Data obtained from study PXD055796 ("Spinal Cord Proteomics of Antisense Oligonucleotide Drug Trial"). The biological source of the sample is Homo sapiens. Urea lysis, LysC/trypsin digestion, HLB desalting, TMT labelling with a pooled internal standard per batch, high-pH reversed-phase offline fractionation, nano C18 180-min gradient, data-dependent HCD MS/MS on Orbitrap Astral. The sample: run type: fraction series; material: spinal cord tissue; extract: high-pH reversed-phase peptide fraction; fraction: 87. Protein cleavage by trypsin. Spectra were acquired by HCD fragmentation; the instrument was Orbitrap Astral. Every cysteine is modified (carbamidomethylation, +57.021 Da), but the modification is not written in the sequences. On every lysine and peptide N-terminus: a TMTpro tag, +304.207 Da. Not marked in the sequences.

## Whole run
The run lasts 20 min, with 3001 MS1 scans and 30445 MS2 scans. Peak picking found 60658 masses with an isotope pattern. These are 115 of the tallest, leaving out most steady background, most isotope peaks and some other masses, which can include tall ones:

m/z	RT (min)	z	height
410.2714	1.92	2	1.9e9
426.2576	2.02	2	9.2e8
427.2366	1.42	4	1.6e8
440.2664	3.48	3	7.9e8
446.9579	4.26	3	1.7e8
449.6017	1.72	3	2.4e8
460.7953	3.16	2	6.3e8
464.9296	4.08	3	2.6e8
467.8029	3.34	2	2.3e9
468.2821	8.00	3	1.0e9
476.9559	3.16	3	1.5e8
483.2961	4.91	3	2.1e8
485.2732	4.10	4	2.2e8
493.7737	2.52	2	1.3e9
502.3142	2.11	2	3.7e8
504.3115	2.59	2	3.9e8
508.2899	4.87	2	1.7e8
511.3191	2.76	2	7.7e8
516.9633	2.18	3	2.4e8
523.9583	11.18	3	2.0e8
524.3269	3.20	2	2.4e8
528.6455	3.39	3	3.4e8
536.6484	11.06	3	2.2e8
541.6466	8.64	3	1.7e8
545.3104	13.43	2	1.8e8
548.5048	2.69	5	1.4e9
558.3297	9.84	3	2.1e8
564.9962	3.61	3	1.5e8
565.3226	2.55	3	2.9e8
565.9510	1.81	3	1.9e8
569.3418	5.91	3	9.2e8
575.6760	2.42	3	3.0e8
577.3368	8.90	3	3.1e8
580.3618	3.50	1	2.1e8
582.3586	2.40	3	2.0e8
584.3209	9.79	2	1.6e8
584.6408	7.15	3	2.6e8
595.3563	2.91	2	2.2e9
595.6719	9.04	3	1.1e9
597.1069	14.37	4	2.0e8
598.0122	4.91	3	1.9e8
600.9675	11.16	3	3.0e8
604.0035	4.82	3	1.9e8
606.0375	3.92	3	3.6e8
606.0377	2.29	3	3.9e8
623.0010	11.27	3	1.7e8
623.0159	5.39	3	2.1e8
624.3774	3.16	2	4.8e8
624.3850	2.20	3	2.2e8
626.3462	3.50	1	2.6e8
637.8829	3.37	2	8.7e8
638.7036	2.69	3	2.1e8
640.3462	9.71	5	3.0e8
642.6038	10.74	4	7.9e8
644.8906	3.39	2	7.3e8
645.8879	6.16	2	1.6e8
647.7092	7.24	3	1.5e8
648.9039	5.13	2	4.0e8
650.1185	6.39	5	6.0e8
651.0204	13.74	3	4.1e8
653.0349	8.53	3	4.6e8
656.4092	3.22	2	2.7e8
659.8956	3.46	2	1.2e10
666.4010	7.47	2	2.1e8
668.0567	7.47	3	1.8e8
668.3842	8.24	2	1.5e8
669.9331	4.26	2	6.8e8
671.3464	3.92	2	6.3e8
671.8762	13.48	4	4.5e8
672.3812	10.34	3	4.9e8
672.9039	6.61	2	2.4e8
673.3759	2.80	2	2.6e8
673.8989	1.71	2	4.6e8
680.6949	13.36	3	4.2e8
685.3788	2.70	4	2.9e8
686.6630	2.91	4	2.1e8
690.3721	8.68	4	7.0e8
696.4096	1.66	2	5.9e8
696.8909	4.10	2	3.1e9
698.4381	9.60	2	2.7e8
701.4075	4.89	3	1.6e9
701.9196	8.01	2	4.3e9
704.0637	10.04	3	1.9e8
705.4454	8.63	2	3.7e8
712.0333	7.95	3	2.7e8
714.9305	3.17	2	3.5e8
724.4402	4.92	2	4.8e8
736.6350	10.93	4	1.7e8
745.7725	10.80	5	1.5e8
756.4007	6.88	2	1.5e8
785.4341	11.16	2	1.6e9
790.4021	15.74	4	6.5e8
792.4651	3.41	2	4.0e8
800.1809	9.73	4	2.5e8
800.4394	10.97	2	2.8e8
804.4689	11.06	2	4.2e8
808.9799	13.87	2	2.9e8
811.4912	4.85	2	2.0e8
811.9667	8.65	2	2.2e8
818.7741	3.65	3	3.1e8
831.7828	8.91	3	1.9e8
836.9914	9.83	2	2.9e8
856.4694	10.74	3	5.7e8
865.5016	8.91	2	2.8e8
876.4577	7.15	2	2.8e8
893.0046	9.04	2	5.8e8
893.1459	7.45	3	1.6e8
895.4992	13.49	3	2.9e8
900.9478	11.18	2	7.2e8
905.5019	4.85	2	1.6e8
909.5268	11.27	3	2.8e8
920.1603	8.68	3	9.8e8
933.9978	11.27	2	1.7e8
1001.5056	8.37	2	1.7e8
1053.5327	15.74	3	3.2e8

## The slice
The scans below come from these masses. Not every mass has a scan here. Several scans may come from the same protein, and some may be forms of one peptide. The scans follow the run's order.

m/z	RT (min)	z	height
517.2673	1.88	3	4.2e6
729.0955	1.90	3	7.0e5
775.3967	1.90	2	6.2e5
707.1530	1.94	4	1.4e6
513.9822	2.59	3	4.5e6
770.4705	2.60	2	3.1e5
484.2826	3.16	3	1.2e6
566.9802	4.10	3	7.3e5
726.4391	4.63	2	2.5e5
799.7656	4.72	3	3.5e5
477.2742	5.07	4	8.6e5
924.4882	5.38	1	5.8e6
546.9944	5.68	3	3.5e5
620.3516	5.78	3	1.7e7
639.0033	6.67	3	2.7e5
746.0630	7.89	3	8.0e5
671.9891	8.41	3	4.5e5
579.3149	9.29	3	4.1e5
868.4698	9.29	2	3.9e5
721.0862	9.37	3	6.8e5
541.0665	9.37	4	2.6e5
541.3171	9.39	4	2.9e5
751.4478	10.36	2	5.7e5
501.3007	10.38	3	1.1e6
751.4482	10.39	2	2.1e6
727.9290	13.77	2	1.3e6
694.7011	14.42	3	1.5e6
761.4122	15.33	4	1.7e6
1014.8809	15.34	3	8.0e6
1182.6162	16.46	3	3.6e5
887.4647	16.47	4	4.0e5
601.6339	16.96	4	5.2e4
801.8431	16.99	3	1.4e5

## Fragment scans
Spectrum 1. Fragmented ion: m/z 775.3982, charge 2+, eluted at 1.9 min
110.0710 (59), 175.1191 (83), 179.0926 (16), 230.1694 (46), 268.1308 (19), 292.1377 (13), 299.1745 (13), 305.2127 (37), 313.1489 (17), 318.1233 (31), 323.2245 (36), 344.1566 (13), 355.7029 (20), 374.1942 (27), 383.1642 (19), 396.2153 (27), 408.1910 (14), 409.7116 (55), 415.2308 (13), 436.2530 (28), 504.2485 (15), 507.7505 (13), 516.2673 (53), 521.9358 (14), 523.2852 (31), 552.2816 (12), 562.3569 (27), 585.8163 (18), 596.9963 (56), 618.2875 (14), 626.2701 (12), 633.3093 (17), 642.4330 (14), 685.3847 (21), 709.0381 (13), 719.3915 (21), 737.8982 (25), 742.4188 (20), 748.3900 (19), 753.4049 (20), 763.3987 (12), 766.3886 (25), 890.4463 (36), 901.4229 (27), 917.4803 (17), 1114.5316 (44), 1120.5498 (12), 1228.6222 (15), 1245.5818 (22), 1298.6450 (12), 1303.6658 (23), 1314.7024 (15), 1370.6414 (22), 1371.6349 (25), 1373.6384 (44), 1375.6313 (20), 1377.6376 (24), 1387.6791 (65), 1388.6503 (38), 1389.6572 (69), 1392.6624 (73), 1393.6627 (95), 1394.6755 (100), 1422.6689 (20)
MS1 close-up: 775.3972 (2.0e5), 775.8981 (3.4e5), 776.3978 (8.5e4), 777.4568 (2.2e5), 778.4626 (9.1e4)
Best match: MSHSAVNALCR
Match probability: 99%
Protein: Disco-interacting protein 2 homolog B (DIP2B, Q9P265)
Marked peaks:
* 110.0710 = H immonium
* 175.1191 = y1
* 305.2127 = whole tag
* 318.1233 = y2-NH3
* 383.1642 = int SHSA
* 409.7116 = b5²⁺
* 436.2530 = b1
* 507.7505 = b7-NH3²⁺
* 516.2673 = b7²⁺
* 523.2852 = b2
* 633.3093 = y5
* 766.3886 = precursor-H2O²⁺
* 890.4463 = y8
* 917.4803 = b6
* 1114.5316 = y10

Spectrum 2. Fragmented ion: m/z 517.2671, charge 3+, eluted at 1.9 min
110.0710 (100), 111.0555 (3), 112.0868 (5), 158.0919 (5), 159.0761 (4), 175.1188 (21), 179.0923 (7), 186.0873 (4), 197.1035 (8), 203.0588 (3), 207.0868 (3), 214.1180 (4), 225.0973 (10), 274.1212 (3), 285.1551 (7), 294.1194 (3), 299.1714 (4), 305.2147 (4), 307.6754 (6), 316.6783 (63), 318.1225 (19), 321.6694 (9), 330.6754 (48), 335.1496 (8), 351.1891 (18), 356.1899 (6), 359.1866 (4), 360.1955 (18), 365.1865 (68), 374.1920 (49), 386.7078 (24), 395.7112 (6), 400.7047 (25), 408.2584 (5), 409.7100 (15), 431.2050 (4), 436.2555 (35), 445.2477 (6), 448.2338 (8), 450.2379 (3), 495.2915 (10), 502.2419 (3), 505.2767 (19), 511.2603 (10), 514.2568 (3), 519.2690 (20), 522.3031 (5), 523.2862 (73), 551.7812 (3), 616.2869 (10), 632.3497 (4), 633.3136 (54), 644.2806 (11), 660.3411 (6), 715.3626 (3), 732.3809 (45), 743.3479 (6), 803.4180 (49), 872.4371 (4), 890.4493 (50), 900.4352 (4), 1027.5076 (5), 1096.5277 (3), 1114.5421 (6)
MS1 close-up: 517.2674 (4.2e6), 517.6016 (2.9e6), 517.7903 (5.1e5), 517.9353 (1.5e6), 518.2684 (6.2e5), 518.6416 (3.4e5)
The same neutral mass as scan 1, at another charge and at about the same time. Recurring here: scan 1's b1, b2, b5²⁺, y1, y5, y8 and y10.
Best match: MSHSAVNALCR
Match probability: 99%
Protein: Disco-interacting protein 2 homolog B (DIP2B, Q9P265)
Marked peaks:
* 110.0710 = H immonium
* 112.0868 = R-NH3 immonium
* 158.0919 = y1-NH3
* 159.0761 = int SA
* 175.1188 = y1
* 186.0873 = int NA
* 197.1035 = int SH-CO
* 207.0868 = int SH-H2O
* 214.1180 = int VN
* 225.0973 = int SH
* 274.1212 = int LC
* 285.1551 = int AVN
* 299.1714 = int NAL
* 305.2147 = whole tag
* 318.1225 = y2-NH3
* 321.6694 = b3-H2O²⁺
* 330.6754 = b3²⁺
* 335.1496 = y2
* 356.1899 = int AVNA
* 365.1865 = b4-H2O²⁺
* 374.1920 = b4²⁺
* 400.7047 = b5-H2O²⁺
* 408.2584 = a1
* 409.7100 = b5²⁺
* 431.2050 = y3-NH3
* 436.2555 = b1
* 448.2338 = y3
* 450.2379 = b6-H2O²⁺
* 495.2915 = a2
* 502.2419 = y4-NH3
* 505.2767 = b2-H2O
* 511.2603 = precursor-H2O³⁺
* 514.2568 = y9²⁺
* 519.2690 = y4
* 523.2862 = b2
* 551.7812 = b8²⁺
* 616.2869 = y5-NH3
* 632.3497 = a3
* 633.3136 = y5
* 660.3411 = b3
* 732.3809 = y6
* 803.4180 = y7
* 872.4371 = y8-H2O
* 890.4493 = y8
* 1027.5076 = y9
* 1096.5277 = y10-H2O
* 1114.5421 = y10

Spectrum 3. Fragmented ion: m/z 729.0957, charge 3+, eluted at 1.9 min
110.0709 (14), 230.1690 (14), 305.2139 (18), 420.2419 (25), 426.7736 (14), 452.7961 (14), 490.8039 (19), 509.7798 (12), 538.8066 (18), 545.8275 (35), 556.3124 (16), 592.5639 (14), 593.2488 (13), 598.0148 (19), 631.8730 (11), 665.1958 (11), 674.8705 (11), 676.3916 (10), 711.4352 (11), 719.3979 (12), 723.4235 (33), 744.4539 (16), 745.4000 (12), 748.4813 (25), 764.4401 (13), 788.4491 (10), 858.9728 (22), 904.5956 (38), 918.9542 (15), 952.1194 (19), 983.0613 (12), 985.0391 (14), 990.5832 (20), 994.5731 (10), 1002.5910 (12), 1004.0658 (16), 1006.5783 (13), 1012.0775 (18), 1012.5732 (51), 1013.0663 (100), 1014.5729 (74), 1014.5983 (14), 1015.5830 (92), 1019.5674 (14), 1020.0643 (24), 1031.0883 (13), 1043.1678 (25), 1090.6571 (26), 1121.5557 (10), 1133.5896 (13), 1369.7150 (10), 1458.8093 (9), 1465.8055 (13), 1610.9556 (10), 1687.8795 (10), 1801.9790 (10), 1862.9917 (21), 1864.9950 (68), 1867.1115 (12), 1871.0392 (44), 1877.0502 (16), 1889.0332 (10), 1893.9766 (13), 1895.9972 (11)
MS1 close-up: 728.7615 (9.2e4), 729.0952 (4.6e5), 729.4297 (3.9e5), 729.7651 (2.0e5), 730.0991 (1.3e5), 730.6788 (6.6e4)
Best match: DKQDADRPLSK
Match probability: 99%
Protein: Centrosomal protein of 170 kDa (CEP170, Q5SW79)
Marked peaks:
* 305.2139 = whole tag
* 420.2419 = b1
* 426.7736 = b2²⁺
* 452.7961 = y5²⁺
* 490.8039 = b3²⁺
* 545.8275 = y7²⁺
* 676.3916 = int KQD
* 719.3979 = b7²⁺
* 723.4235 = precursor-NH3³⁺
* 748.4813 = y4
* 858.9728 = b10-H2O²⁺
* 904.5956 = y5
* 1002.5910 = y6-NH3
* 1090.6571 = y7

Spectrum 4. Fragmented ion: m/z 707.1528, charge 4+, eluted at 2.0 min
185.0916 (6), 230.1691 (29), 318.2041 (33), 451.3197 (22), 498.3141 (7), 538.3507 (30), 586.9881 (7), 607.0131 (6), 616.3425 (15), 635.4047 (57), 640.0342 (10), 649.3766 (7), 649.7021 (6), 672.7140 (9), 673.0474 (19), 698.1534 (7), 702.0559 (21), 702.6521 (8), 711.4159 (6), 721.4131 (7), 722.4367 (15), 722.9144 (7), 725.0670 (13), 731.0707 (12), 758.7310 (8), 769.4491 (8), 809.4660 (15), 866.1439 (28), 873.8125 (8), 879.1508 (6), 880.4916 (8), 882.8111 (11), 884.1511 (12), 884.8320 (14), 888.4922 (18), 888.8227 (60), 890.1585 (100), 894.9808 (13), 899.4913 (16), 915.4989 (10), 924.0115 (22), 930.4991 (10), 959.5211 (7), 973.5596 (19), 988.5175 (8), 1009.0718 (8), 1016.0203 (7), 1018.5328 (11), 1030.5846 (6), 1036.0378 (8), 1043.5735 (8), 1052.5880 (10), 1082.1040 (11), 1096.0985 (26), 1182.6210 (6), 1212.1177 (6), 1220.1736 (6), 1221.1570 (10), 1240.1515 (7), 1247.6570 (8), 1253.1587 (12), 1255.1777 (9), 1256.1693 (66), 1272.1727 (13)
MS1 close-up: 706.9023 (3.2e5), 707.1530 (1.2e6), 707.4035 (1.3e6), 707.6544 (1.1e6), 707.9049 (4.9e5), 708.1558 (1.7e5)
Best match: KGEAAAERPGEAAVASSPSK
Match probability: 90%
Protein: Myristoylated alanine-rich C-kinase substrate (MARCKS, P29966)
Marked peaks:
* 318.2041 = y3²⁺
* 451.3197 = y1
* 538.3507 = y2
* 616.3425 = b13³⁺
* 635.4047 = y3
* 649.3766 = b14³⁺
* 673.0474 = b15³⁺
* 702.0559 = b16³⁺
* 702.6521 = precursor-H2O⁴⁺
* 711.4159 = b8²⁺
* 722.4367 = y4
* 731.0707 = b17³⁺
* 809.4660 = y5
* 880.4916 = y6
* 888.4922 = b12²⁺
* 915.4989 = b13-NH3²⁺
* 924.0115 = b13²⁺
* 973.5596 = b14²⁺
* 1009.0718 = b15²⁺
* 1036.0378 = y19-H2O²⁺
* 1043.5735 = b16-H2O²⁺
* 1052.5880 = b16²⁺
* 1096.0985 = b17²⁺

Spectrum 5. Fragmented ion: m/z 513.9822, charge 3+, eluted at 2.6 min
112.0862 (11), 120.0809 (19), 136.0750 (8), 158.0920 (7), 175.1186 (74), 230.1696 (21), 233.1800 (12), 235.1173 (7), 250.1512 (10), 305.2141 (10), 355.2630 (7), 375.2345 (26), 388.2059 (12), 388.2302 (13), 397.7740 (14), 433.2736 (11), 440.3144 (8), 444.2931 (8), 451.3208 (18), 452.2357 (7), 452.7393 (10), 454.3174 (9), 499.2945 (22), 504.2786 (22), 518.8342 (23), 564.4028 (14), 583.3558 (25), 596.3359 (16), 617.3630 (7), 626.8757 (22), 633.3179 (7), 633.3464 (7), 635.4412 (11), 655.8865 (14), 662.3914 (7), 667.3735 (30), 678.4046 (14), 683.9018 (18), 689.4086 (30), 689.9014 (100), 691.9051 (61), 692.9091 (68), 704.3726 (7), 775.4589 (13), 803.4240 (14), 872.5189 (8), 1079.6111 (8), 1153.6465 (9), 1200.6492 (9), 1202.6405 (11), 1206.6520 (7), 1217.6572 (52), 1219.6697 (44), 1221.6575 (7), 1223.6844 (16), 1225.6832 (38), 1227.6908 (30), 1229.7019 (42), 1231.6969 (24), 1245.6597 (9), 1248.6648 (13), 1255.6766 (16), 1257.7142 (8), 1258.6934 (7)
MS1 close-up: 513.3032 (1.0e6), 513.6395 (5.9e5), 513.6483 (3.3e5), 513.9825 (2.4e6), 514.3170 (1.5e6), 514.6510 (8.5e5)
Best match: KGIEESLR
Match probability: 99%
Protein: Hydroxyacyl-coenzyme A dehydrogenase, mitochondrial (HADH, Q16836)
Marked peaks:
* 112.0862 = R-NH3 immonium
* 158.0920 = y1-NH3
* 175.1186 = y1
* 305.2141 = whole tag
* 375.2345 = y3
* 397.7740 = b2²⁺
* 454.3174 = b3²⁺
* 504.2786 = y4
* 518.8342 = b4²⁺
* 583.3558 = b5²⁺
* 626.8757 = b6²⁺
* 633.3179 = y5
* 803.4240 = y7

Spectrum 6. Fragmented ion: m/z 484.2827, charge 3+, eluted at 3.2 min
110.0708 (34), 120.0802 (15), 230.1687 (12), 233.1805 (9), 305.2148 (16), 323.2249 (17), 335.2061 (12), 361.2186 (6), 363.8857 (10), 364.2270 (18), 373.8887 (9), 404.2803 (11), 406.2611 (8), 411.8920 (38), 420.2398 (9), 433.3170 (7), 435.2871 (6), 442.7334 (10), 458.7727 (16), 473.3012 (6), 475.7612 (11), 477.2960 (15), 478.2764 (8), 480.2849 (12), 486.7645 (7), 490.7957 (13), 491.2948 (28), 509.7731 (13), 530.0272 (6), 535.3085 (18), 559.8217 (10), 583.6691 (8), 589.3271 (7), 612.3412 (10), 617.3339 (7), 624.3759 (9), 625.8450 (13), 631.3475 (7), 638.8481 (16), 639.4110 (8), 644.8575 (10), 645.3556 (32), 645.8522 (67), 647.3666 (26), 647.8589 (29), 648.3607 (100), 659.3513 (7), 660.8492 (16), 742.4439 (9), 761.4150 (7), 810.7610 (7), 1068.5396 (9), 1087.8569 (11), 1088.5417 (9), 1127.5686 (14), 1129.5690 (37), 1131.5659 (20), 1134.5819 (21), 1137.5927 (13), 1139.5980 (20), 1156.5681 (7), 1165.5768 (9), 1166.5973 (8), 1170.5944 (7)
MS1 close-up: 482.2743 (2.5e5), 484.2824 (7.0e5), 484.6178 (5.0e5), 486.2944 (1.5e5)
Best match: unidentified

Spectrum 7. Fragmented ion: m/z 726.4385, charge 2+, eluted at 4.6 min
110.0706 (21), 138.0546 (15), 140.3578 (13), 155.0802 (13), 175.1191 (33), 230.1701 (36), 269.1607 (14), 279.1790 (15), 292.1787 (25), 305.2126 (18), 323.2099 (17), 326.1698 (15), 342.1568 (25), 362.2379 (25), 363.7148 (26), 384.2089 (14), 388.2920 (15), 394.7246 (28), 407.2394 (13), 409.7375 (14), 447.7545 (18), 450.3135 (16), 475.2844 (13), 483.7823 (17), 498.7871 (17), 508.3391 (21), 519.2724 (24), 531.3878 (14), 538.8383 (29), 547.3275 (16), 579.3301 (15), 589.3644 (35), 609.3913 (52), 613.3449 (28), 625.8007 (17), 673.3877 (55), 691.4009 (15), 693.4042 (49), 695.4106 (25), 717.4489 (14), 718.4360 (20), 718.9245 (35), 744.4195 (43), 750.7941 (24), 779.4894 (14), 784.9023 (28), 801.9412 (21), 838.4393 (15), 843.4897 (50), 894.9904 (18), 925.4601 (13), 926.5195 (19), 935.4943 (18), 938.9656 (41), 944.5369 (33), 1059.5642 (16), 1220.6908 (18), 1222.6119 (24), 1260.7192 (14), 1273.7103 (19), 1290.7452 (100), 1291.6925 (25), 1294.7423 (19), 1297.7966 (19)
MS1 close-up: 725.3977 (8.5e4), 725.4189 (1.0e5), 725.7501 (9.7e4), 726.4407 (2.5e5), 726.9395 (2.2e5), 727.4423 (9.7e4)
Best match: GPVDAVTGK
Match probability: 98%
Protein: Plexin-B3 (PLXNB3, Q9ULL4)
Marked peaks:
* 305.2126 = whole tag
* 362.2379 = b1
* 508.3391 = y2
* 609.3913 = y3
* 673.3877 = b4
* 744.4195 = b5
* 779.4894 = y5
* 843.4897 = b6
* 926.5195 = b7-H2O
* 944.5369 = b7

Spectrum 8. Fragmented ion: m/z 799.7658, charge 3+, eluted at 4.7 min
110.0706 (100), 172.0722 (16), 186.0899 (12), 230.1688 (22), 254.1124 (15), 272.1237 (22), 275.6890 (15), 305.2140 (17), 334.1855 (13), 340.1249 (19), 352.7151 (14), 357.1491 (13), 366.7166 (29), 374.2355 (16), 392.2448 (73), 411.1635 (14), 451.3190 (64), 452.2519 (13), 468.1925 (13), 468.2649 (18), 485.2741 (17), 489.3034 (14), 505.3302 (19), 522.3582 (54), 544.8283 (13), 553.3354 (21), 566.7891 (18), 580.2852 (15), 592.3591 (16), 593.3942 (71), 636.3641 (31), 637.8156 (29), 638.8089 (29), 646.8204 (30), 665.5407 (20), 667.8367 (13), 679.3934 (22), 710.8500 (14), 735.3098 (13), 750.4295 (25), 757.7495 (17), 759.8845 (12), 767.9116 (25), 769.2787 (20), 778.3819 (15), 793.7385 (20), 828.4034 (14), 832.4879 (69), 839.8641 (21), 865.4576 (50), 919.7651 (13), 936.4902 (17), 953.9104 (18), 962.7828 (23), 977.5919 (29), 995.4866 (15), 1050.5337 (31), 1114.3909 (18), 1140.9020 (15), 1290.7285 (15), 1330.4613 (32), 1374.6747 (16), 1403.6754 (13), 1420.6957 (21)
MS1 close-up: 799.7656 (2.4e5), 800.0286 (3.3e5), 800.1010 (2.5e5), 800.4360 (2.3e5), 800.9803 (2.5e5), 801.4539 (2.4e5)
Best match: LSSSADANGNAQPSSLAAK
Match probability: 98%
Protein: Sorbin and SH3 domain-containing protein 1 (SORBS1, Q9BX66)
Marked peaks:
* 254.1124 = int PSS-H2O
* 272.1237 = int PSS
* 305.2140 = whole tag
* 357.1491 = int ANGN
* 451.3190 = y1
* 489.3034 = y7²⁺
* 505.3302 = b2
* 522.3582 = y2
* 553.3354 = y8²⁺
* 592.3591 = b3
* 593.3942 = y3
* 679.3934 = b4
* 750.4295 = b5
* 865.4576 = b6
* 936.4902 = b7
* 977.5919 = y7
* 1050.5337 = b8
* 1290.7285 = y10
* 1403.6754 = b12-NH3
* 1420.6957 = b12

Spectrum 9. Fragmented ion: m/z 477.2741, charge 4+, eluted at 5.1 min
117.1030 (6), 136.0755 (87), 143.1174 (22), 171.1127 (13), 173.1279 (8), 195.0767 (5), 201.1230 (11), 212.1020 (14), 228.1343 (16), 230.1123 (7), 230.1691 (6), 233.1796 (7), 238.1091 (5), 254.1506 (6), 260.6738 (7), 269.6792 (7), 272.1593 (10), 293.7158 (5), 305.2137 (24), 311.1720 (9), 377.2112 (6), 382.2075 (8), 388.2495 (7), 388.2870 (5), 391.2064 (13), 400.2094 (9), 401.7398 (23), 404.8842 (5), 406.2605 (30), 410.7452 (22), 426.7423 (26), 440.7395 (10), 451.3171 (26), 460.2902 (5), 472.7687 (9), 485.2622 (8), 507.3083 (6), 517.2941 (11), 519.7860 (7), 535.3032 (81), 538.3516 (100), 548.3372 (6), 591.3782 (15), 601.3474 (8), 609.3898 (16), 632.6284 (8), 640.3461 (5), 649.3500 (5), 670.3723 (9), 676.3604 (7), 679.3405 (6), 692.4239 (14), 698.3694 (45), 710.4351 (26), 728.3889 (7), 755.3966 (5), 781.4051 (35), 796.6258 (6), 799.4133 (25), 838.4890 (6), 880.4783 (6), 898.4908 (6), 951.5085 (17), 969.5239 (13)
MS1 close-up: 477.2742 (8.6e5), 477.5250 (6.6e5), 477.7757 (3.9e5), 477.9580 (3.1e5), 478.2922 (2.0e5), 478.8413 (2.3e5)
Best match: TEYTVAVQTASK
Match probability: 99%
Protein: Phytanoyl-CoA hydroxylase-interacting protein-like (PHYHIPL, Q96FC7)
Marked peaks:
* 136.0755 = Y immonium
* 143.1174 = int VA-CO
* 171.1127 = int VA
* 173.1279 = int TV-CO
* 201.1230 = int TV
* 212.1020 = int QT-H2O
* 228.1343 = int VQ
* 230.1123 = int QT
* 254.1506 = int TVA-H2O
* 260.6738 = y2-H2O²⁺
* 269.6792 = y2²⁺
* 272.1593 = int TVA
* 305.2137 = whole tag
* 406.2605 = b1
* 410.7452 = y5-H2O²⁺
* 451.3171 = y1
* 472.7687 = precursor-H2O⁴⁺
* 507.3083 = a2
* 517.2941 = b2-H2O
* 535.3032 = b2
* 538.3516 = y2
* 591.3782 = y3-H2O
* 609.3898 = y3
* 670.3723 = a3
* 692.4239 = y4-H2O
* 698.3694 = b3
* 710.4351 = y4
* 781.4051 = b4-H2O
* 799.4133 = b4
* 838.4890 = y5
* 880.4783 = b5-H2O
* 898.4908 = b5
* 951.5085 = b6-H2O
* 969.5239 = b6

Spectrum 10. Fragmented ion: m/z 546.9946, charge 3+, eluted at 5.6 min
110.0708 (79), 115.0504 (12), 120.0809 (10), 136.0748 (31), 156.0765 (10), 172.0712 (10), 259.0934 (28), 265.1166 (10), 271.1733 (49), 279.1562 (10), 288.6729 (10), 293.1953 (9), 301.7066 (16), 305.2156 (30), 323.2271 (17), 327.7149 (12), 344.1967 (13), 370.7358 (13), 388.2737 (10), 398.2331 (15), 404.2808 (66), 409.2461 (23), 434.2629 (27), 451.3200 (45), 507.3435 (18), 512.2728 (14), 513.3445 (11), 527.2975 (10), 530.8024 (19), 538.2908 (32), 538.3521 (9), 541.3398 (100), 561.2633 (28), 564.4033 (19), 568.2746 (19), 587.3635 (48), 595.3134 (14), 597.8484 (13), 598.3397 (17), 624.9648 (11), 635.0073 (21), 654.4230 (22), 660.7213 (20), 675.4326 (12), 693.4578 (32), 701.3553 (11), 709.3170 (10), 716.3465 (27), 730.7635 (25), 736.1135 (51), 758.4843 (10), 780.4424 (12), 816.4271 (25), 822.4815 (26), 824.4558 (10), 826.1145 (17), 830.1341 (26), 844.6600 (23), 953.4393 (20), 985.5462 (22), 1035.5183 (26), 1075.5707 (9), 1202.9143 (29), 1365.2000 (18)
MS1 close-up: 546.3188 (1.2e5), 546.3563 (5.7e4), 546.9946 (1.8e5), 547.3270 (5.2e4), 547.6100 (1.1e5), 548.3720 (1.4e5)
Best match: VHIYEELK
Match probability: 99%
Protein: TOM1-like protein 2 (TOM1L2, Q6ZVM7)
Marked peaks:
* 110.0708 = H immonium
* 136.0748 = Y immonium
* 259.0934 = int EE
* 271.1733 = b2²⁺
* 305.2156 = whole tag
* 327.7149 = b3²⁺
* 404.2808 = b1
* 409.2461 = b4²⁺
* 451.3200 = y1
* 513.3445 = a2
* 538.2908 = b6²⁺
* 541.3398 = b2
* 564.4033 = y2
* 654.4230 = b3
* 675.4326 = y3-H2O
* 822.4815 = y4
* 985.5462 = y5
* 1075.5707 = b6

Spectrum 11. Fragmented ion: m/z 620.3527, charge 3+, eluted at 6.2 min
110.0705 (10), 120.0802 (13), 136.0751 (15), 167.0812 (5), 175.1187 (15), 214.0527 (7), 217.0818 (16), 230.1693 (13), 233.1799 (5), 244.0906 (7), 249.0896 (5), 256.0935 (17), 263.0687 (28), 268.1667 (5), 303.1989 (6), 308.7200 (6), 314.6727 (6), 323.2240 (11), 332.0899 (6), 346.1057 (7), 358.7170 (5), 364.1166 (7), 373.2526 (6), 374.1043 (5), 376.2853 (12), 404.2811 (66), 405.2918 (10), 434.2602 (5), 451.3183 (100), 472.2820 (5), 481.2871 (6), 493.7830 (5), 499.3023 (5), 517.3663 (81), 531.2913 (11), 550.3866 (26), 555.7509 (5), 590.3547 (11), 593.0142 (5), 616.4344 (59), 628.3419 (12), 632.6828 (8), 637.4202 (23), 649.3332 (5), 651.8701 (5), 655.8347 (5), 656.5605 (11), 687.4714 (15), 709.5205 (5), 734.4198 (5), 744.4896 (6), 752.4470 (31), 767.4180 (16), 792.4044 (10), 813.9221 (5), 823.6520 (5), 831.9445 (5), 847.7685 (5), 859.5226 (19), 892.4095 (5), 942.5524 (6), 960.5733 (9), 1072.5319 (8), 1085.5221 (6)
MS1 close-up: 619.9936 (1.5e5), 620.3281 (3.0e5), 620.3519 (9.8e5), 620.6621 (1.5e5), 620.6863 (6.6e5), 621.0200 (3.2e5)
Best match: VLVAGDTM(+15.99)DSVK
Match probability: 99%
Protein: AP-2 complex subunit alpha-2 (AP2A2, O94973)
Marked peaks:
* 217.0818 = int DT
* 244.0906 = int AGD
* 249.0896 = int TM(+15.99)
* 263.0687 = int M(+15.99)D
* 346.1057 = int DTM(+15.99)-H2O
* 364.1166 = int DTM(+15.99)
* 376.2853 = a1
* 404.2811 = b1
* 451.3183 = y1
* 517.3663 = b2
* 550.3866 = y2
* 616.4344 = b3
* 637.4202 = y3
* 687.4714 = b4
* 744.4896 = b5
* 752.4470 = y4
* 859.5226 = b6
* 942.5524 = b7-H2O
* 960.5733 = b7

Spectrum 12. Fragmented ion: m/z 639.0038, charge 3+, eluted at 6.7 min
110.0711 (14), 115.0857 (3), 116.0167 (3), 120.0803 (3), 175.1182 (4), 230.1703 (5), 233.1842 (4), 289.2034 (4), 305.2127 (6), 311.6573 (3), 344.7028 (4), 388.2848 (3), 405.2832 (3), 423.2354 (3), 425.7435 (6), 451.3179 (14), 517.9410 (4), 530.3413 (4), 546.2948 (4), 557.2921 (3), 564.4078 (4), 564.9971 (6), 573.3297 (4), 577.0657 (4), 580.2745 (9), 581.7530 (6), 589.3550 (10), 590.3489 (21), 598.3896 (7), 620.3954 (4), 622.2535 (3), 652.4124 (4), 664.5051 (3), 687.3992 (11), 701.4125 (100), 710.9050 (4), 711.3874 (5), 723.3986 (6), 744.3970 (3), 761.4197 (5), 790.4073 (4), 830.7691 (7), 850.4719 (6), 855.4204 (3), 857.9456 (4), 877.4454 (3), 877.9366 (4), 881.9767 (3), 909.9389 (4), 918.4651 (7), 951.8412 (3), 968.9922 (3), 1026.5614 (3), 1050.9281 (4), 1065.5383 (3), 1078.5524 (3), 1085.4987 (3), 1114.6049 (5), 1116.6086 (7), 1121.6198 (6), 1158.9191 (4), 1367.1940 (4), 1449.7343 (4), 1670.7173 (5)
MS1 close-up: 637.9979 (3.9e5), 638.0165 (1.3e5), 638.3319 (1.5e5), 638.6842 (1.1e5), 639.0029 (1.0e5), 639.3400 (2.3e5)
Best match: DCPLQFHDFK
Match probability: 99%
Protein: Transcriptional adapter 3 (TADA3, O75528)
Marked peaks:
* 110.0711 = H immonium
* 120.0803 = F immonium
* 305.2127 = whole tag
* 425.7435 = y4²⁺
* 451.3179 = y1
* 580.2745 = b2
* 598.3896 = y2
* 790.4073 = b4
* 850.4719 = y4
* 918.4651 = b5
* 1065.5383 = b6

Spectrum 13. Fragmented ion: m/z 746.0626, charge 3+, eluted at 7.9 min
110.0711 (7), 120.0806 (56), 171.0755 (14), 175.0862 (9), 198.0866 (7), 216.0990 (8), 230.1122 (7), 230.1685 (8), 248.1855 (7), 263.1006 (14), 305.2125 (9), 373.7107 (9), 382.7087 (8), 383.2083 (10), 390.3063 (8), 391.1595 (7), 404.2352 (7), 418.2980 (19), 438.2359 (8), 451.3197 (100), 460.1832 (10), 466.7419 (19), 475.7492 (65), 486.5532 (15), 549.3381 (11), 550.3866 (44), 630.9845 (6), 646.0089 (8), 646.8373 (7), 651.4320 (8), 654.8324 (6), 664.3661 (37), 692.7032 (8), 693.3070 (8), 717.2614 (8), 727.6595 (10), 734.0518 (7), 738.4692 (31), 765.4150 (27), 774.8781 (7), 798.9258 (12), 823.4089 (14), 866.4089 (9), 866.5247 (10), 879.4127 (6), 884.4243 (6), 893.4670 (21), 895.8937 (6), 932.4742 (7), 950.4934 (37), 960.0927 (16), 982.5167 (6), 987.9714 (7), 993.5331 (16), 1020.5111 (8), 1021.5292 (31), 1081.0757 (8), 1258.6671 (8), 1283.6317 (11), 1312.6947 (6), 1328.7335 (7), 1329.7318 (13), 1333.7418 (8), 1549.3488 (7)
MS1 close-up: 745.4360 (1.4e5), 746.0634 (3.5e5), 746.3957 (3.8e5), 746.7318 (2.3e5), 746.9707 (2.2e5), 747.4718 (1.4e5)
Best match: LMDTQGAFDSQSTVK
Match probability: 99%
Protein: Atlastin-3 (ATL3, Q6DD88)
Marked peaks:
* 120.0806 = F immonium
* 198.0866 = int SQ-H2O
* 216.0990 = int SQ
* 230.1122 = int TQ
* 263.1006 = int FD
* 305.2125 = whole tag
* 390.3063 = a1
* 391.1595 = int GAFD
* 418.2980 = b1
* 451.3197 = y1
* 549.3381 = b2
* 550.3866 = y2
* 651.4320 = y3
* 664.3661 = b3
* 738.4692 = y4
* 765.4150 = b4
* 866.5247 = y5
* 893.4670 = b5
* 932.4742 = b6-H2O
* 950.4934 = b6
* 993.5331 = a7
* 1021.5292 = b7
* 1283.6317 = b9

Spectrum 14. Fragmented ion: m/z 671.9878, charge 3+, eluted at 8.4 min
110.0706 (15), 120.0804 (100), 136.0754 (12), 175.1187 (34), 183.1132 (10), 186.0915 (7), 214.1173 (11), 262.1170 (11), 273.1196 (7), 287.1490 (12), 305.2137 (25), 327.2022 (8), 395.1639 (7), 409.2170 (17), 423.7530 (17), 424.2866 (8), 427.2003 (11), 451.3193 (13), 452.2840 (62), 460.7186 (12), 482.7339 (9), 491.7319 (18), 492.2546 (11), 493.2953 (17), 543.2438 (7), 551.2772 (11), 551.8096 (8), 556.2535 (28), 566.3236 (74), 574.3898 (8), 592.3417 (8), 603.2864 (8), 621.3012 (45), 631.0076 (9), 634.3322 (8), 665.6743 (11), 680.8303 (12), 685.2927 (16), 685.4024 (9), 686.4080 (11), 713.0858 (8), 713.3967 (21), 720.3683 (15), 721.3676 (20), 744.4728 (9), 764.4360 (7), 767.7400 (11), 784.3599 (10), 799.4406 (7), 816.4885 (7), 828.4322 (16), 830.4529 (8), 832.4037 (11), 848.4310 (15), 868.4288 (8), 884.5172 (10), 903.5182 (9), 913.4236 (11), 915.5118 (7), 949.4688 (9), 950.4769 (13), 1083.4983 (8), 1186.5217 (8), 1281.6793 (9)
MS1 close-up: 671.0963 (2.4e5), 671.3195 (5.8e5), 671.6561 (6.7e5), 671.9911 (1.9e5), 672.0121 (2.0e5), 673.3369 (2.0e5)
Best match: FNFN(+0.98)GDTQVEM(+15.99)SFR selected as M+1
Match probability: 50%
Runners-up: FNFNGDTQVEM(+15.99)SFR selected as M+2 (35%)
Protein: Sorbin and SH3 domain-containing protein 1 (SORBS1, Q9BX66)
Marked peaks (first sequence):
* 120.0804 = F immonium
* 175.1187 = y1
* 262.1170 = int NF
* 305.2137 = whole tag
* 409.2170 = y3
* 424.2866 = a1
* 452.2840 = b1
* 492.2546 = y4-CH4SO
* 556.2535 = y4
* 566.3236 = b2
* 621.3012 = y5-CH4SO
* 685.2927 = y5
* 685.4024 = a3
* 686.4080 = a3 isotope
* 713.3967 = b3
* 720.3683 = y6-CH4SO
* 721.3676 = y6-CH4SO isotope
* 784.3599 = y6
* 828.4322 = b4
* 868.4288 = b5-NH3
* 949.4688 = y8-CH4SO
* 950.4769 = y8-CH4SO isotope
* 1083.4983 = b7-H2O

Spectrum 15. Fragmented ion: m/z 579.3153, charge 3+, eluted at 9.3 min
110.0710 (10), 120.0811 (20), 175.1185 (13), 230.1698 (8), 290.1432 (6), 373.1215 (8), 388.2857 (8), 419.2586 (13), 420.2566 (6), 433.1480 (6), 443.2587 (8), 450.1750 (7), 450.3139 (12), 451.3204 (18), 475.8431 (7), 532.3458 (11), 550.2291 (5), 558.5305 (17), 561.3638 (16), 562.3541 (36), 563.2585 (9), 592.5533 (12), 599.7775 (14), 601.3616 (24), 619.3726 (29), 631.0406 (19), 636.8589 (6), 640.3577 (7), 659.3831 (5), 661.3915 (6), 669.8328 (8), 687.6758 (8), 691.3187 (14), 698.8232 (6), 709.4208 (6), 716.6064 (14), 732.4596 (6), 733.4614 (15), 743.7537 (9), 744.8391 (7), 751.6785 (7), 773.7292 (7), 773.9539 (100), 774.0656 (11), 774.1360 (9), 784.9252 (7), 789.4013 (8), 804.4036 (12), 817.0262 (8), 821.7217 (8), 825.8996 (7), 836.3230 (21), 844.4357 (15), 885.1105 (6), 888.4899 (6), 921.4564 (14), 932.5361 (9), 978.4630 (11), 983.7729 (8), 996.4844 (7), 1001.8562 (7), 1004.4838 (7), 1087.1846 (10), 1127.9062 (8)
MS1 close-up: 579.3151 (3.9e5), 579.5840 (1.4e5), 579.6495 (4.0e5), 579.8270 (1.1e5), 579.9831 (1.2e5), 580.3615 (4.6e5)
Best match: NLSLEAIQLCDR
Match probability: 99%
Protein: Phytanoyl-CoA hydroxylase-interacting protein-like (PHYHIPL, Q96FC7)
Marked peaks:
* 175.1185 = y1
* 290.1432 = y2
* 419.2586 = b1
* 433.1480 = y3-NH3
* 450.1750 = y3
* 532.3458 = b2
* 563.2585 = y4
* 601.3616 = b3-H2O
* 619.3726 = b3
* 691.3187 = y5
* 732.4596 = b4
* 804.4036 = y6
* 932.5361 = b6
* 1004.4838 = y8

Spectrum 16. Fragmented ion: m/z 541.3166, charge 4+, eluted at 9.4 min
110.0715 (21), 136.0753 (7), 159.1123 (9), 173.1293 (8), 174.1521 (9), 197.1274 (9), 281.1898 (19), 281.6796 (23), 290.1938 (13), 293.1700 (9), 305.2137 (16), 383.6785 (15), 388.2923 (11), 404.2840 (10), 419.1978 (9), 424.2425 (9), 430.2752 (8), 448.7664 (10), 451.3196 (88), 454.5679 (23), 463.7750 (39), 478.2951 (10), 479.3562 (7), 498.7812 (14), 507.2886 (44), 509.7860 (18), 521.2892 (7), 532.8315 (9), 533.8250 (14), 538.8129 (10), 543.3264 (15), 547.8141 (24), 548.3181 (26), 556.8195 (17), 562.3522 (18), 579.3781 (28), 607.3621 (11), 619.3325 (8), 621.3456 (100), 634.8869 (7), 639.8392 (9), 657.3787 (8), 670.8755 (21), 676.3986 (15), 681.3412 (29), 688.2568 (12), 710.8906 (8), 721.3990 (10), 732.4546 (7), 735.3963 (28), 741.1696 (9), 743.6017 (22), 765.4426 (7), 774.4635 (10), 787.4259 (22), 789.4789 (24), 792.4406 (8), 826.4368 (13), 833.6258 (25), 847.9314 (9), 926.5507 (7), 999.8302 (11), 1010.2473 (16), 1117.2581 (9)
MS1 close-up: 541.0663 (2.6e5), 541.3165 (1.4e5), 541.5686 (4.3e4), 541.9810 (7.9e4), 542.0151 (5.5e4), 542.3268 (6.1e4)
Best match: VSNALHSVEVELQK selected as M+1
Match probability: 99%
Protein: Diacylglycerol kinase eta (DGKH, Q86XP1)
Marked peaks:
* 110.0715 = H immonium
* 281.6796 = y2-NH3²⁺
* 290.1938 = y2²⁺
* 305.2137 = whole tag
* 404.2840 = b1
* 451.3196 = y1
* 463.7750 = b6²⁺
* 498.7812 = b7-NH3²⁺
* 507.2886 = b7²⁺
* 547.8141 = b8-H2O²⁺
* 548.3181 = b8-NH3²⁺
* 556.8195 = b8²⁺
* 562.3522 = y2-NH3
* 579.3781 = y2
* 621.3456 = b9²⁺
* 670.8755 = b10²⁺
* 676.3986 = b4
* 735.3963 = b11²⁺
* 789.4789 = b5
* 926.5507 = b6

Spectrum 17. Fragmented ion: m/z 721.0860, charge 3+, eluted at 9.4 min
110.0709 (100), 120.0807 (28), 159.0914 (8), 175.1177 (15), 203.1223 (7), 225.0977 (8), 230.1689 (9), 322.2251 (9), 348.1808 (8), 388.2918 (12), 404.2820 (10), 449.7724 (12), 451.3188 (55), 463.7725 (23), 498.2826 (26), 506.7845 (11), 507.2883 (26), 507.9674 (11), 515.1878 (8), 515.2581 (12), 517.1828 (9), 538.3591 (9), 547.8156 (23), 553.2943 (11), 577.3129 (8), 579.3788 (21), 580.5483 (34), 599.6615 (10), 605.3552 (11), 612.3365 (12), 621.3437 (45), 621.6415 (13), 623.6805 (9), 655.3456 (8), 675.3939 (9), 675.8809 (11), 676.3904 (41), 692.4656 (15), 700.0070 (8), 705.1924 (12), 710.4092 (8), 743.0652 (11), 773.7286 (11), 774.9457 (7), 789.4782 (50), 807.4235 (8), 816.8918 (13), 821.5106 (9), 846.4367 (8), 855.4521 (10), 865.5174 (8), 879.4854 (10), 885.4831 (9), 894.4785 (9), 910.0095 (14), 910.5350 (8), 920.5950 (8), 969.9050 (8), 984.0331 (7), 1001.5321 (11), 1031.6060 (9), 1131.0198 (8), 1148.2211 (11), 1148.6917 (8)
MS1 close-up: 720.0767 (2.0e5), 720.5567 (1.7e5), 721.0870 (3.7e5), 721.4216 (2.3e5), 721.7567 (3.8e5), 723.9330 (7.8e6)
Best match: VSNALHSVEVELQK
Match probability: 99%
Protein: Diacylglycerol kinase eta (DGKH, Q86XP1)
Marked peaks:
* 110.0709 = H immonium
* 225.0977 = int HS
* 404.2820 = b1
* 451.3188 = y1
* 463.7725 = b6²⁺
* 498.2826 = b7-H2O²⁺
* 507.2883 = b7²⁺
* 547.8156 = b8-H2O²⁺
* 579.3788 = y2
* 605.3552 = b3
* 612.3365 = b9-H2O²⁺
* 621.3437 = b9²⁺
* 676.3904 = b4
* 692.4656 = y3
* 789.4782 = b5
* 821.5106 = y4
* 879.4854 = y13²⁺
* 1031.6060 = y6-H2O
* 1148.6917 = y7

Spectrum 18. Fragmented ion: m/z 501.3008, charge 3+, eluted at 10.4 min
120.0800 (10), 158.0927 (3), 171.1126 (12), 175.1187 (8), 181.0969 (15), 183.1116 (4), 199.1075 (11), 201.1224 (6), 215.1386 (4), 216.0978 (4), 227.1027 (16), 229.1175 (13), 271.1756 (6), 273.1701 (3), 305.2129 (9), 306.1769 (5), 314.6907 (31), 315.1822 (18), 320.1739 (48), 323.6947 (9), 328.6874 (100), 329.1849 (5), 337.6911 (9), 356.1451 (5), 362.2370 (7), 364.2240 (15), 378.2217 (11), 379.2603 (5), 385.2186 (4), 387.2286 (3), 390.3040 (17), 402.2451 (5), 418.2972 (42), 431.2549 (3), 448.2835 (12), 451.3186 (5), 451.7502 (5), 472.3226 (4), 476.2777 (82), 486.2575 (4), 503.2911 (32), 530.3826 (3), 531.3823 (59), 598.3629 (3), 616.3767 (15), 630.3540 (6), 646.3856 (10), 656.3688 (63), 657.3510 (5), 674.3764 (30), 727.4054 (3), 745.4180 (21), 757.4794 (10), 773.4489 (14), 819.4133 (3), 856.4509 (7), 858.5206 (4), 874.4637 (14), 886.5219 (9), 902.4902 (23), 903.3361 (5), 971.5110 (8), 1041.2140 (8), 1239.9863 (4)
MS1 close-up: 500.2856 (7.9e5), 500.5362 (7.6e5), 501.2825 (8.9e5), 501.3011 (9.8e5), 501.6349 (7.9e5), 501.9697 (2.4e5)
Best match: ILPEEITNLR
Match probability: 99%
Protein: Leucine-rich repeat-containing protein 40 (LRRC40, Q9H9A6)
Marked peaks:
* 158.0927 = y1-NH3
* 175.1187 = y1
* 271.1756 = y2-NH3
* 305.2129 = whole tag
* 356.1451 = int PEE
* 385.2186 = y3-NH3
* 390.3040 = a1
* 402.2451 = y3
* 418.2972 = b1
* 486.2575 = y8²⁺
* 503.2911 = y4
* 531.3823 = b2
* 598.3629 = y5-H2O
* 616.3767 = y5
* 727.4054 = y6-H2O
* 745.4180 = y6
* 757.4794 = b4
* 856.4509 = y7-H2O
* 858.5206 = a5
* 874.4637 = y7
* 886.5219 = b5
* 971.5110 = y8

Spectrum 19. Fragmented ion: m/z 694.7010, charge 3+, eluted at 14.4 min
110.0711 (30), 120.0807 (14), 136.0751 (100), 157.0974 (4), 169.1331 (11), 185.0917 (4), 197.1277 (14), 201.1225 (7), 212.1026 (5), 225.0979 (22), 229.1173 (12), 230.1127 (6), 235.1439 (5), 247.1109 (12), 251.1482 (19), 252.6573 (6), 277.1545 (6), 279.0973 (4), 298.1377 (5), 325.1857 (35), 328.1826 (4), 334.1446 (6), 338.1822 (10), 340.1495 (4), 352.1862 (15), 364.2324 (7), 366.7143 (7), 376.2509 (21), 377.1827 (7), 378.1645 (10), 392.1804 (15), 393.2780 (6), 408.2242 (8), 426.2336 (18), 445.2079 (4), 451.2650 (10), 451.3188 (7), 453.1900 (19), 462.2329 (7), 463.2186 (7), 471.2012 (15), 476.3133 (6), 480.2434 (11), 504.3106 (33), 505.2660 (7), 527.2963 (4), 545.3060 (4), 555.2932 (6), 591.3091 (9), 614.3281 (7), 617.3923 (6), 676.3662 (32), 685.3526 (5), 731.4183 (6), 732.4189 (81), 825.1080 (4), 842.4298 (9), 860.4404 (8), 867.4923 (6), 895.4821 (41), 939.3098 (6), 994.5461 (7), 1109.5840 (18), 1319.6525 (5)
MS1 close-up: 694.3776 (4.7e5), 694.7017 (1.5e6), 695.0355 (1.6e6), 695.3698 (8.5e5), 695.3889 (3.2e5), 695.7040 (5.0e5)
Best match: AQLDYVDLYLIHSPM
Match probability: 99%
Protein: Aldo-keto reductase family 1 member C3 (AKR1C3, P42330)
Marked peaks:
* 110.0711 = H immonium
* 136.0751 = Y immonium
* 157.0974 = int SP-CO
* 185.0917 = int SP
* 201.1225 = int LD-CO
* 225.0979 = int HS
* 229.1173 = int LD
* 247.1109 = y2
* 251.1482 = int IH
* 277.1545 = int LY
* 279.0973 = int DY
* 334.1446 = y3
* 338.1822 = int IHS
* 364.2324 = int LIH
* 376.2509 = b1
* 378.1645 = int DYV
* 392.1804 = int LDY
* 451.2650 = int LIHS
* 453.1900 = y4-H2O
* 471.2012 = y4
* 476.3133 = a2
* 504.3106 = b2
* 505.2660 = int DLYL
* 527.2963 = int YLIH
* 617.3923 = b3
* 732.4189 = b4
* 867.4923 = a5
* 895.4821 = b5
* 994.5461 = b6
* 1109.5840 = b7

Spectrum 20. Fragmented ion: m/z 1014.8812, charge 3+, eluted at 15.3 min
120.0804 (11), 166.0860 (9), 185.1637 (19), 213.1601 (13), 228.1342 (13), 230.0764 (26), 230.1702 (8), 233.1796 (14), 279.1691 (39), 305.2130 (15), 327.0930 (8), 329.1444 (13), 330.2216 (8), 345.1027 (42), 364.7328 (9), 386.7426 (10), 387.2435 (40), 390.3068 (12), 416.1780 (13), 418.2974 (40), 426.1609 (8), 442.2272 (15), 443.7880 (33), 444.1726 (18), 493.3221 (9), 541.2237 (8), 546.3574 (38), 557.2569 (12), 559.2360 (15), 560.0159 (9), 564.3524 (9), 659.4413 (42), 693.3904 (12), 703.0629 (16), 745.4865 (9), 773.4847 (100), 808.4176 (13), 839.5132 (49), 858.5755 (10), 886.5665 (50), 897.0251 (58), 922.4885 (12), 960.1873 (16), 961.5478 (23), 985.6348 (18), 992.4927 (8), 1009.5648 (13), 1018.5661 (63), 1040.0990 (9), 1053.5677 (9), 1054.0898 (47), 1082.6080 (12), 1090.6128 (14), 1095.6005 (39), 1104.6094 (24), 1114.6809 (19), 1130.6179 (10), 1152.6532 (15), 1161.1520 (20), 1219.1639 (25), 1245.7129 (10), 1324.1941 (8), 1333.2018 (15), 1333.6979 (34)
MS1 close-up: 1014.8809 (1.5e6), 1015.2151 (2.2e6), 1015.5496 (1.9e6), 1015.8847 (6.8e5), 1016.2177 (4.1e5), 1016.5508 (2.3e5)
Best match: LQLNIVEMKDENATLDGGDVLF
Match probability: 99%
Protein: N(G),N(G)-dimethylarginine dimethylaminohydrolase 1 (DDAH1, O94760)
Marked peaks:
* 120.0804 = F immonium
* 166.0860 = y1
* 185.1637 = int IV-CO
* 213.1601 = int IV
* 228.1342 = int LN
* 230.0764 = int DGG
* 279.1691 = y2
* 305.2130 = whole tag
* 329.1444 = int GGDV
* 345.1027 = int DGGD
* 390.3068 = a1
* 416.1780 = int ENAT
* 418.2974 = b1
* 546.3574 = b2
* 564.3524 = int MK
* 659.4413 = b3
* 693.3904 = int EMK
* 745.4865 = a4
* 773.4847 = b4
* 808.4176 = int EMKD
* 839.5132 = b9²⁺
* 858.5755 = a5
* 886.5665 = b5
* 897.0251 = b10²⁺
* 961.5478 = b11²⁺
* 985.6348 = b6
* 1009.5648 = b12-H2O²⁺
* 1018.5661 = b12²⁺
* 1054.0898 = b13²⁺
* 1095.6005 = b14-H2O²⁺
* 1104.6094 = b14²⁺
* 1114.6809 = b7
* 1161.1520 = b15²⁺
* 1245.7129 = b8
* 1324.1941 = b19-H2O²⁺
* 1333.2018 = b19²⁺
* 1333.6979 = b19²⁺ isotope

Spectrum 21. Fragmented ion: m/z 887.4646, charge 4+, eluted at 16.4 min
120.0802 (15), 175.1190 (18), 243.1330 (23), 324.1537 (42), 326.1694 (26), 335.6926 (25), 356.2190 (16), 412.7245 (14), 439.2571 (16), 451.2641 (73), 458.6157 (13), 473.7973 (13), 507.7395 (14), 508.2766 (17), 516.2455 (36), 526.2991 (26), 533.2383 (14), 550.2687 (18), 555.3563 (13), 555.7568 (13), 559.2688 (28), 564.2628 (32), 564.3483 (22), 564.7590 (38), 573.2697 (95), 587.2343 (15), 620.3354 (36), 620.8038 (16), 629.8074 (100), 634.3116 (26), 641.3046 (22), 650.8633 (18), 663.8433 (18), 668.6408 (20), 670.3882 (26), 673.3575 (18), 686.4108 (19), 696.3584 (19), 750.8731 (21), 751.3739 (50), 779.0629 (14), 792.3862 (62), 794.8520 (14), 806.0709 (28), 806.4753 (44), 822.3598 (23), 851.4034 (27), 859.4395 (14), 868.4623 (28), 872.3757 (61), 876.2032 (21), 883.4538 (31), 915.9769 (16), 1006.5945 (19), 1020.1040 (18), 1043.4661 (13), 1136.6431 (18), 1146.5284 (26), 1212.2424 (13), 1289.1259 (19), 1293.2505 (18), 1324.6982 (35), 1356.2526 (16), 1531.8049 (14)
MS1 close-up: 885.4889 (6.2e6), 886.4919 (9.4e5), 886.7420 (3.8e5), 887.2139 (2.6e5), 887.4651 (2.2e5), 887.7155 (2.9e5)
Best match: HLDCNSNLLETIPPELAGMESLELLYLR selected as M+2
Match probability: 90%
Protein: Leucine-rich repeat-containing protein 40 (LRRC40, Q9H9A6)
Marked peaks:
* 175.1190 = y1
* 324.1537 = int PPE
* 335.6926 = b3²⁺
* 356.2190 = int LLE
* 451.2641 = y3
* 507.7395 = b6-NH3²⁺
* 508.2766 = int PPELA
* 516.2455 = b6²⁺
* 555.3563 = b2
* 564.2628 = b7-H2O²⁺
* 564.3483 = y4
* 564.7590 = b7-NH3²⁺
* 573.2697 = b7²⁺
* 620.8038 = b8-H2O²⁺
* 629.8074 = b8²⁺
* 670.3882 = b3
* 750.8731 = b10²⁺
* 751.3739 = b10²⁺ isotope
* 792.3862 = b11-H2O²⁺
* 806.4753 = y6
* 915.9769 = y16²⁺
* 1006.5945 = y8

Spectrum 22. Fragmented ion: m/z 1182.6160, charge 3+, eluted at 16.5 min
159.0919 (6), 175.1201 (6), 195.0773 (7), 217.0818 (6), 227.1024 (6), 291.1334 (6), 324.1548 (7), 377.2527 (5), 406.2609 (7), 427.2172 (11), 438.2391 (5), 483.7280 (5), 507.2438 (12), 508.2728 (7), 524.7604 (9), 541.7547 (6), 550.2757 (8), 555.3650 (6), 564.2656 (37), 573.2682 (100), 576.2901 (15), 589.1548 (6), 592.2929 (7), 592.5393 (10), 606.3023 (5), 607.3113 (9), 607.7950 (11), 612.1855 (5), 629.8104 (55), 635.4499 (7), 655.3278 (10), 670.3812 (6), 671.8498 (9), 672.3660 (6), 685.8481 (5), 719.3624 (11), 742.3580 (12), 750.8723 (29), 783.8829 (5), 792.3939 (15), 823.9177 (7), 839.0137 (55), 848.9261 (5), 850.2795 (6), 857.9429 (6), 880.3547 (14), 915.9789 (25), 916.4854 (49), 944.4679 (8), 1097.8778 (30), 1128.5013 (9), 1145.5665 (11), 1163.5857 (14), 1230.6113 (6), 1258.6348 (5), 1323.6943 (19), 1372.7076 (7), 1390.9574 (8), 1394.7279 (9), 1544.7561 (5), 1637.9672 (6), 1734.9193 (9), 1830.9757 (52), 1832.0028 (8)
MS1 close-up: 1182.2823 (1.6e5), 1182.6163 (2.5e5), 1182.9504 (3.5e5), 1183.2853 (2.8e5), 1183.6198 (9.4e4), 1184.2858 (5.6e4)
Best match: HLDCNSNLLETIPPELAGMESLELLYLR selected as M+1
Match probability: 90%
Protein: Leucine-rich repeat-containing protein 40 (LRRC40, Q9H9A6)
Marked peaks:
* 175.1201 = y1
* 217.0818 = int ES
* 227.1024 = int PE
* 324.1548 = int PPE
* 507.2438 = b6-H2O²⁺
* 508.2728 = int PPELA
* 555.3650 = b2
* 564.2656 = b7-H2O²⁺
* 573.2682 = b7²⁺
* 629.8104 = b8²⁺
* 670.3812 = b3
* 742.3580 = b10-NH3²⁺
* 750.8723 = b10²⁺
* 792.3939 = b11-H2O²⁺
* 848.9261 = b12-H2O²⁺
* 857.9429 = b12²⁺
* 915.9789 = y16²⁺
* 916.4854 = y16²⁺ isotope
* 944.4679 = b5
* 1128.5013 = b7-NH3
* 1230.6113 = a8
* 1258.6348 = b8
* 1323.6943 = y11
* 1394.7279 = y12
* 1830.9757 = y16

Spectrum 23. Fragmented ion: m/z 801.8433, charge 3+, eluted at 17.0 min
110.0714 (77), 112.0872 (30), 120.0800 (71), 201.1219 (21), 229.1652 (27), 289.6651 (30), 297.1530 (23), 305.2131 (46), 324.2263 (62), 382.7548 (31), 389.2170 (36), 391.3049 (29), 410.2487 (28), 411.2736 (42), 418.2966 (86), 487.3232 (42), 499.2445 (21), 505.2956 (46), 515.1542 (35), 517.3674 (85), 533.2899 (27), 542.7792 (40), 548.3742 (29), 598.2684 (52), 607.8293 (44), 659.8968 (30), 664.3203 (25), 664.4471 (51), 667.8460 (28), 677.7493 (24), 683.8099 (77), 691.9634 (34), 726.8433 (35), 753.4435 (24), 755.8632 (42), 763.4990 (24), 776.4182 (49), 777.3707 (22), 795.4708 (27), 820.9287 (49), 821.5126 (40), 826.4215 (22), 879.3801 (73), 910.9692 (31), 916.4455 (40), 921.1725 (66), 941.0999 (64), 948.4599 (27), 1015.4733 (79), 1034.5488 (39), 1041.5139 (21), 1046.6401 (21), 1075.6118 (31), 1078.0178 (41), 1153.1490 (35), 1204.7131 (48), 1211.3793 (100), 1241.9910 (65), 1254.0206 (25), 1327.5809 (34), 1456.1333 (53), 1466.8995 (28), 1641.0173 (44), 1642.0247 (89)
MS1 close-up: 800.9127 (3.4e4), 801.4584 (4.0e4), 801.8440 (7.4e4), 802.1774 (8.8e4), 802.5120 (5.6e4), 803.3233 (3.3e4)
Best match: LVFVPLLLLCNIKPR
Match probability: 90%
Protein: Equilibrative nucleoside transporter 1 (SLC29A1, Q99808)
Marked peaks:
* 112.0872 = R-NH3 immonium
* 120.0800 = F immonium
* 305.2131 = whole tag
* 418.2966 = b1
* 517.3674 = b2
* 763.4990 = b4
* 1204.7131 = y7
* 1641.0173 = y11

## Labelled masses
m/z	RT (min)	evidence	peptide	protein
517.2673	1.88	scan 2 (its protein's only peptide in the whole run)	MSHSAVNALCR	DIP2B (rests on one peptide)
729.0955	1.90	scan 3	DKQDADRPLSK	CEP170
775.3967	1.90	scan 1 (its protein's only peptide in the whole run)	MSHSAVNALCR	DIP2B (rests on one peptide)
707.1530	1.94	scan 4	KGEAAAERPGEAAVASSPSK	MARCKS
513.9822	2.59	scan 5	KGIEESLR	HADH
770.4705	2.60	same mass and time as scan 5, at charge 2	KGIEESLR	HADH
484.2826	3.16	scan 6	unassigned	-
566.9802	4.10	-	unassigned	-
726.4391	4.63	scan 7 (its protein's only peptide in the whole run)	GPVDAVTGK	PLXNB3 (rests on one peptide)
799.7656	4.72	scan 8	LSSSADANGNAQPSSLAAK	SORBS1
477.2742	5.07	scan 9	TEYTVAVQTASK	PHYHIPL
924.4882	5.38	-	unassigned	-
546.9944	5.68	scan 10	VHIYEELK	TOM1L2
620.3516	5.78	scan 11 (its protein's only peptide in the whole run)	VLVAGDTM(+15.99)DSVK	AP2A2 (rests on one peptide)
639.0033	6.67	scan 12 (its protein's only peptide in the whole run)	DCPLQFHDFK	TADA3 (rests on one peptide)
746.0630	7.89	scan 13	LMDTQGAFDSQSTVK	ATL3
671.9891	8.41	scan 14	FNFN(+0.98)GDTQVEM(+15.99)SFR selected as M+1 (uncertain)	SORBS1
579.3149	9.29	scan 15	NLSLEAIQLCDR	PHYHIPL
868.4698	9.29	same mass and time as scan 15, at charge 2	NLSLEAIQLCDR	PHYHIPL
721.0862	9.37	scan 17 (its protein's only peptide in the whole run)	VSNALHSVEVELQK	DGKH (rests on one peptide)
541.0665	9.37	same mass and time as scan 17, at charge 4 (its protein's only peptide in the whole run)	VSNALHSVEVELQK	DGKH (rests on one peptide)
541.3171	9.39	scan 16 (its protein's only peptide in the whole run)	VSNALHSVEVELQK selected as M+1	DGKH (rests on one peptide)
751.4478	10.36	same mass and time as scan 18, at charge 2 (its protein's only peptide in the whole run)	ILPEEITNLR	LRRC40 (rests on one peptide)
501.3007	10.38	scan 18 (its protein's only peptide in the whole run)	ILPEEITNLR	LRRC40 (rests on one peptide)
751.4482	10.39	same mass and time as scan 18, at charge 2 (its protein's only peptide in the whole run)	ILPEEITNLR	LRRC40 (rests on one peptide)
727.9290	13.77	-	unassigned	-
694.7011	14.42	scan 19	AQLDYVDLYLIHSPM	AKR1C3
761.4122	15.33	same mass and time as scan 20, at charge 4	LQLNIVEMKDENATLDGGDVLF	DDAH1
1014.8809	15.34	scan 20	LQLNIVEMKDENATLDGGDVLF	DDAH1
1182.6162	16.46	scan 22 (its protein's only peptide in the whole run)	HLDCNSNLLETIPPELAGMESLELLYLR selected as M+1	LRRC40 (rests on one peptide)
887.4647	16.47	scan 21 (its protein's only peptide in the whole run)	HLDCNSNLLETIPPELAGMESLELLYLR selected as M+2	LRRC40 (rests on one peptide)
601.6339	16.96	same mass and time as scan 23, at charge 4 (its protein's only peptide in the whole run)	LVFVPLLLLCNIKPR	SLC29A1 (rests on one peptide)
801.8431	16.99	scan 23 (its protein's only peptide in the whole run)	LVFVPLLLLCNIKPR	SLC29A1 (rests on one peptide)

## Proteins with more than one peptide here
- Scans 8 and 14: 2 peptides of Sorbin and SH3 domain-containing protein 1 (SORBS1, Q9BX66). These scans cover residues 114-132 and 876-889 of its 1292 residues.
- Scans 9 and 15: 2 peptides of Phytanoyl-CoA hydroxylase-interacting protein-like (PHYHIPL, Q96FC7). These scans cover residues 23-34 and 128-139 of its 376 residues.
- Scans 18, 21 and 22: 2 peptides of Leucine-rich repeat-containing protein 40 (LRRC40, Q9H9A6). These scans cover residues 142-151 and 224-251 of its 602 residues.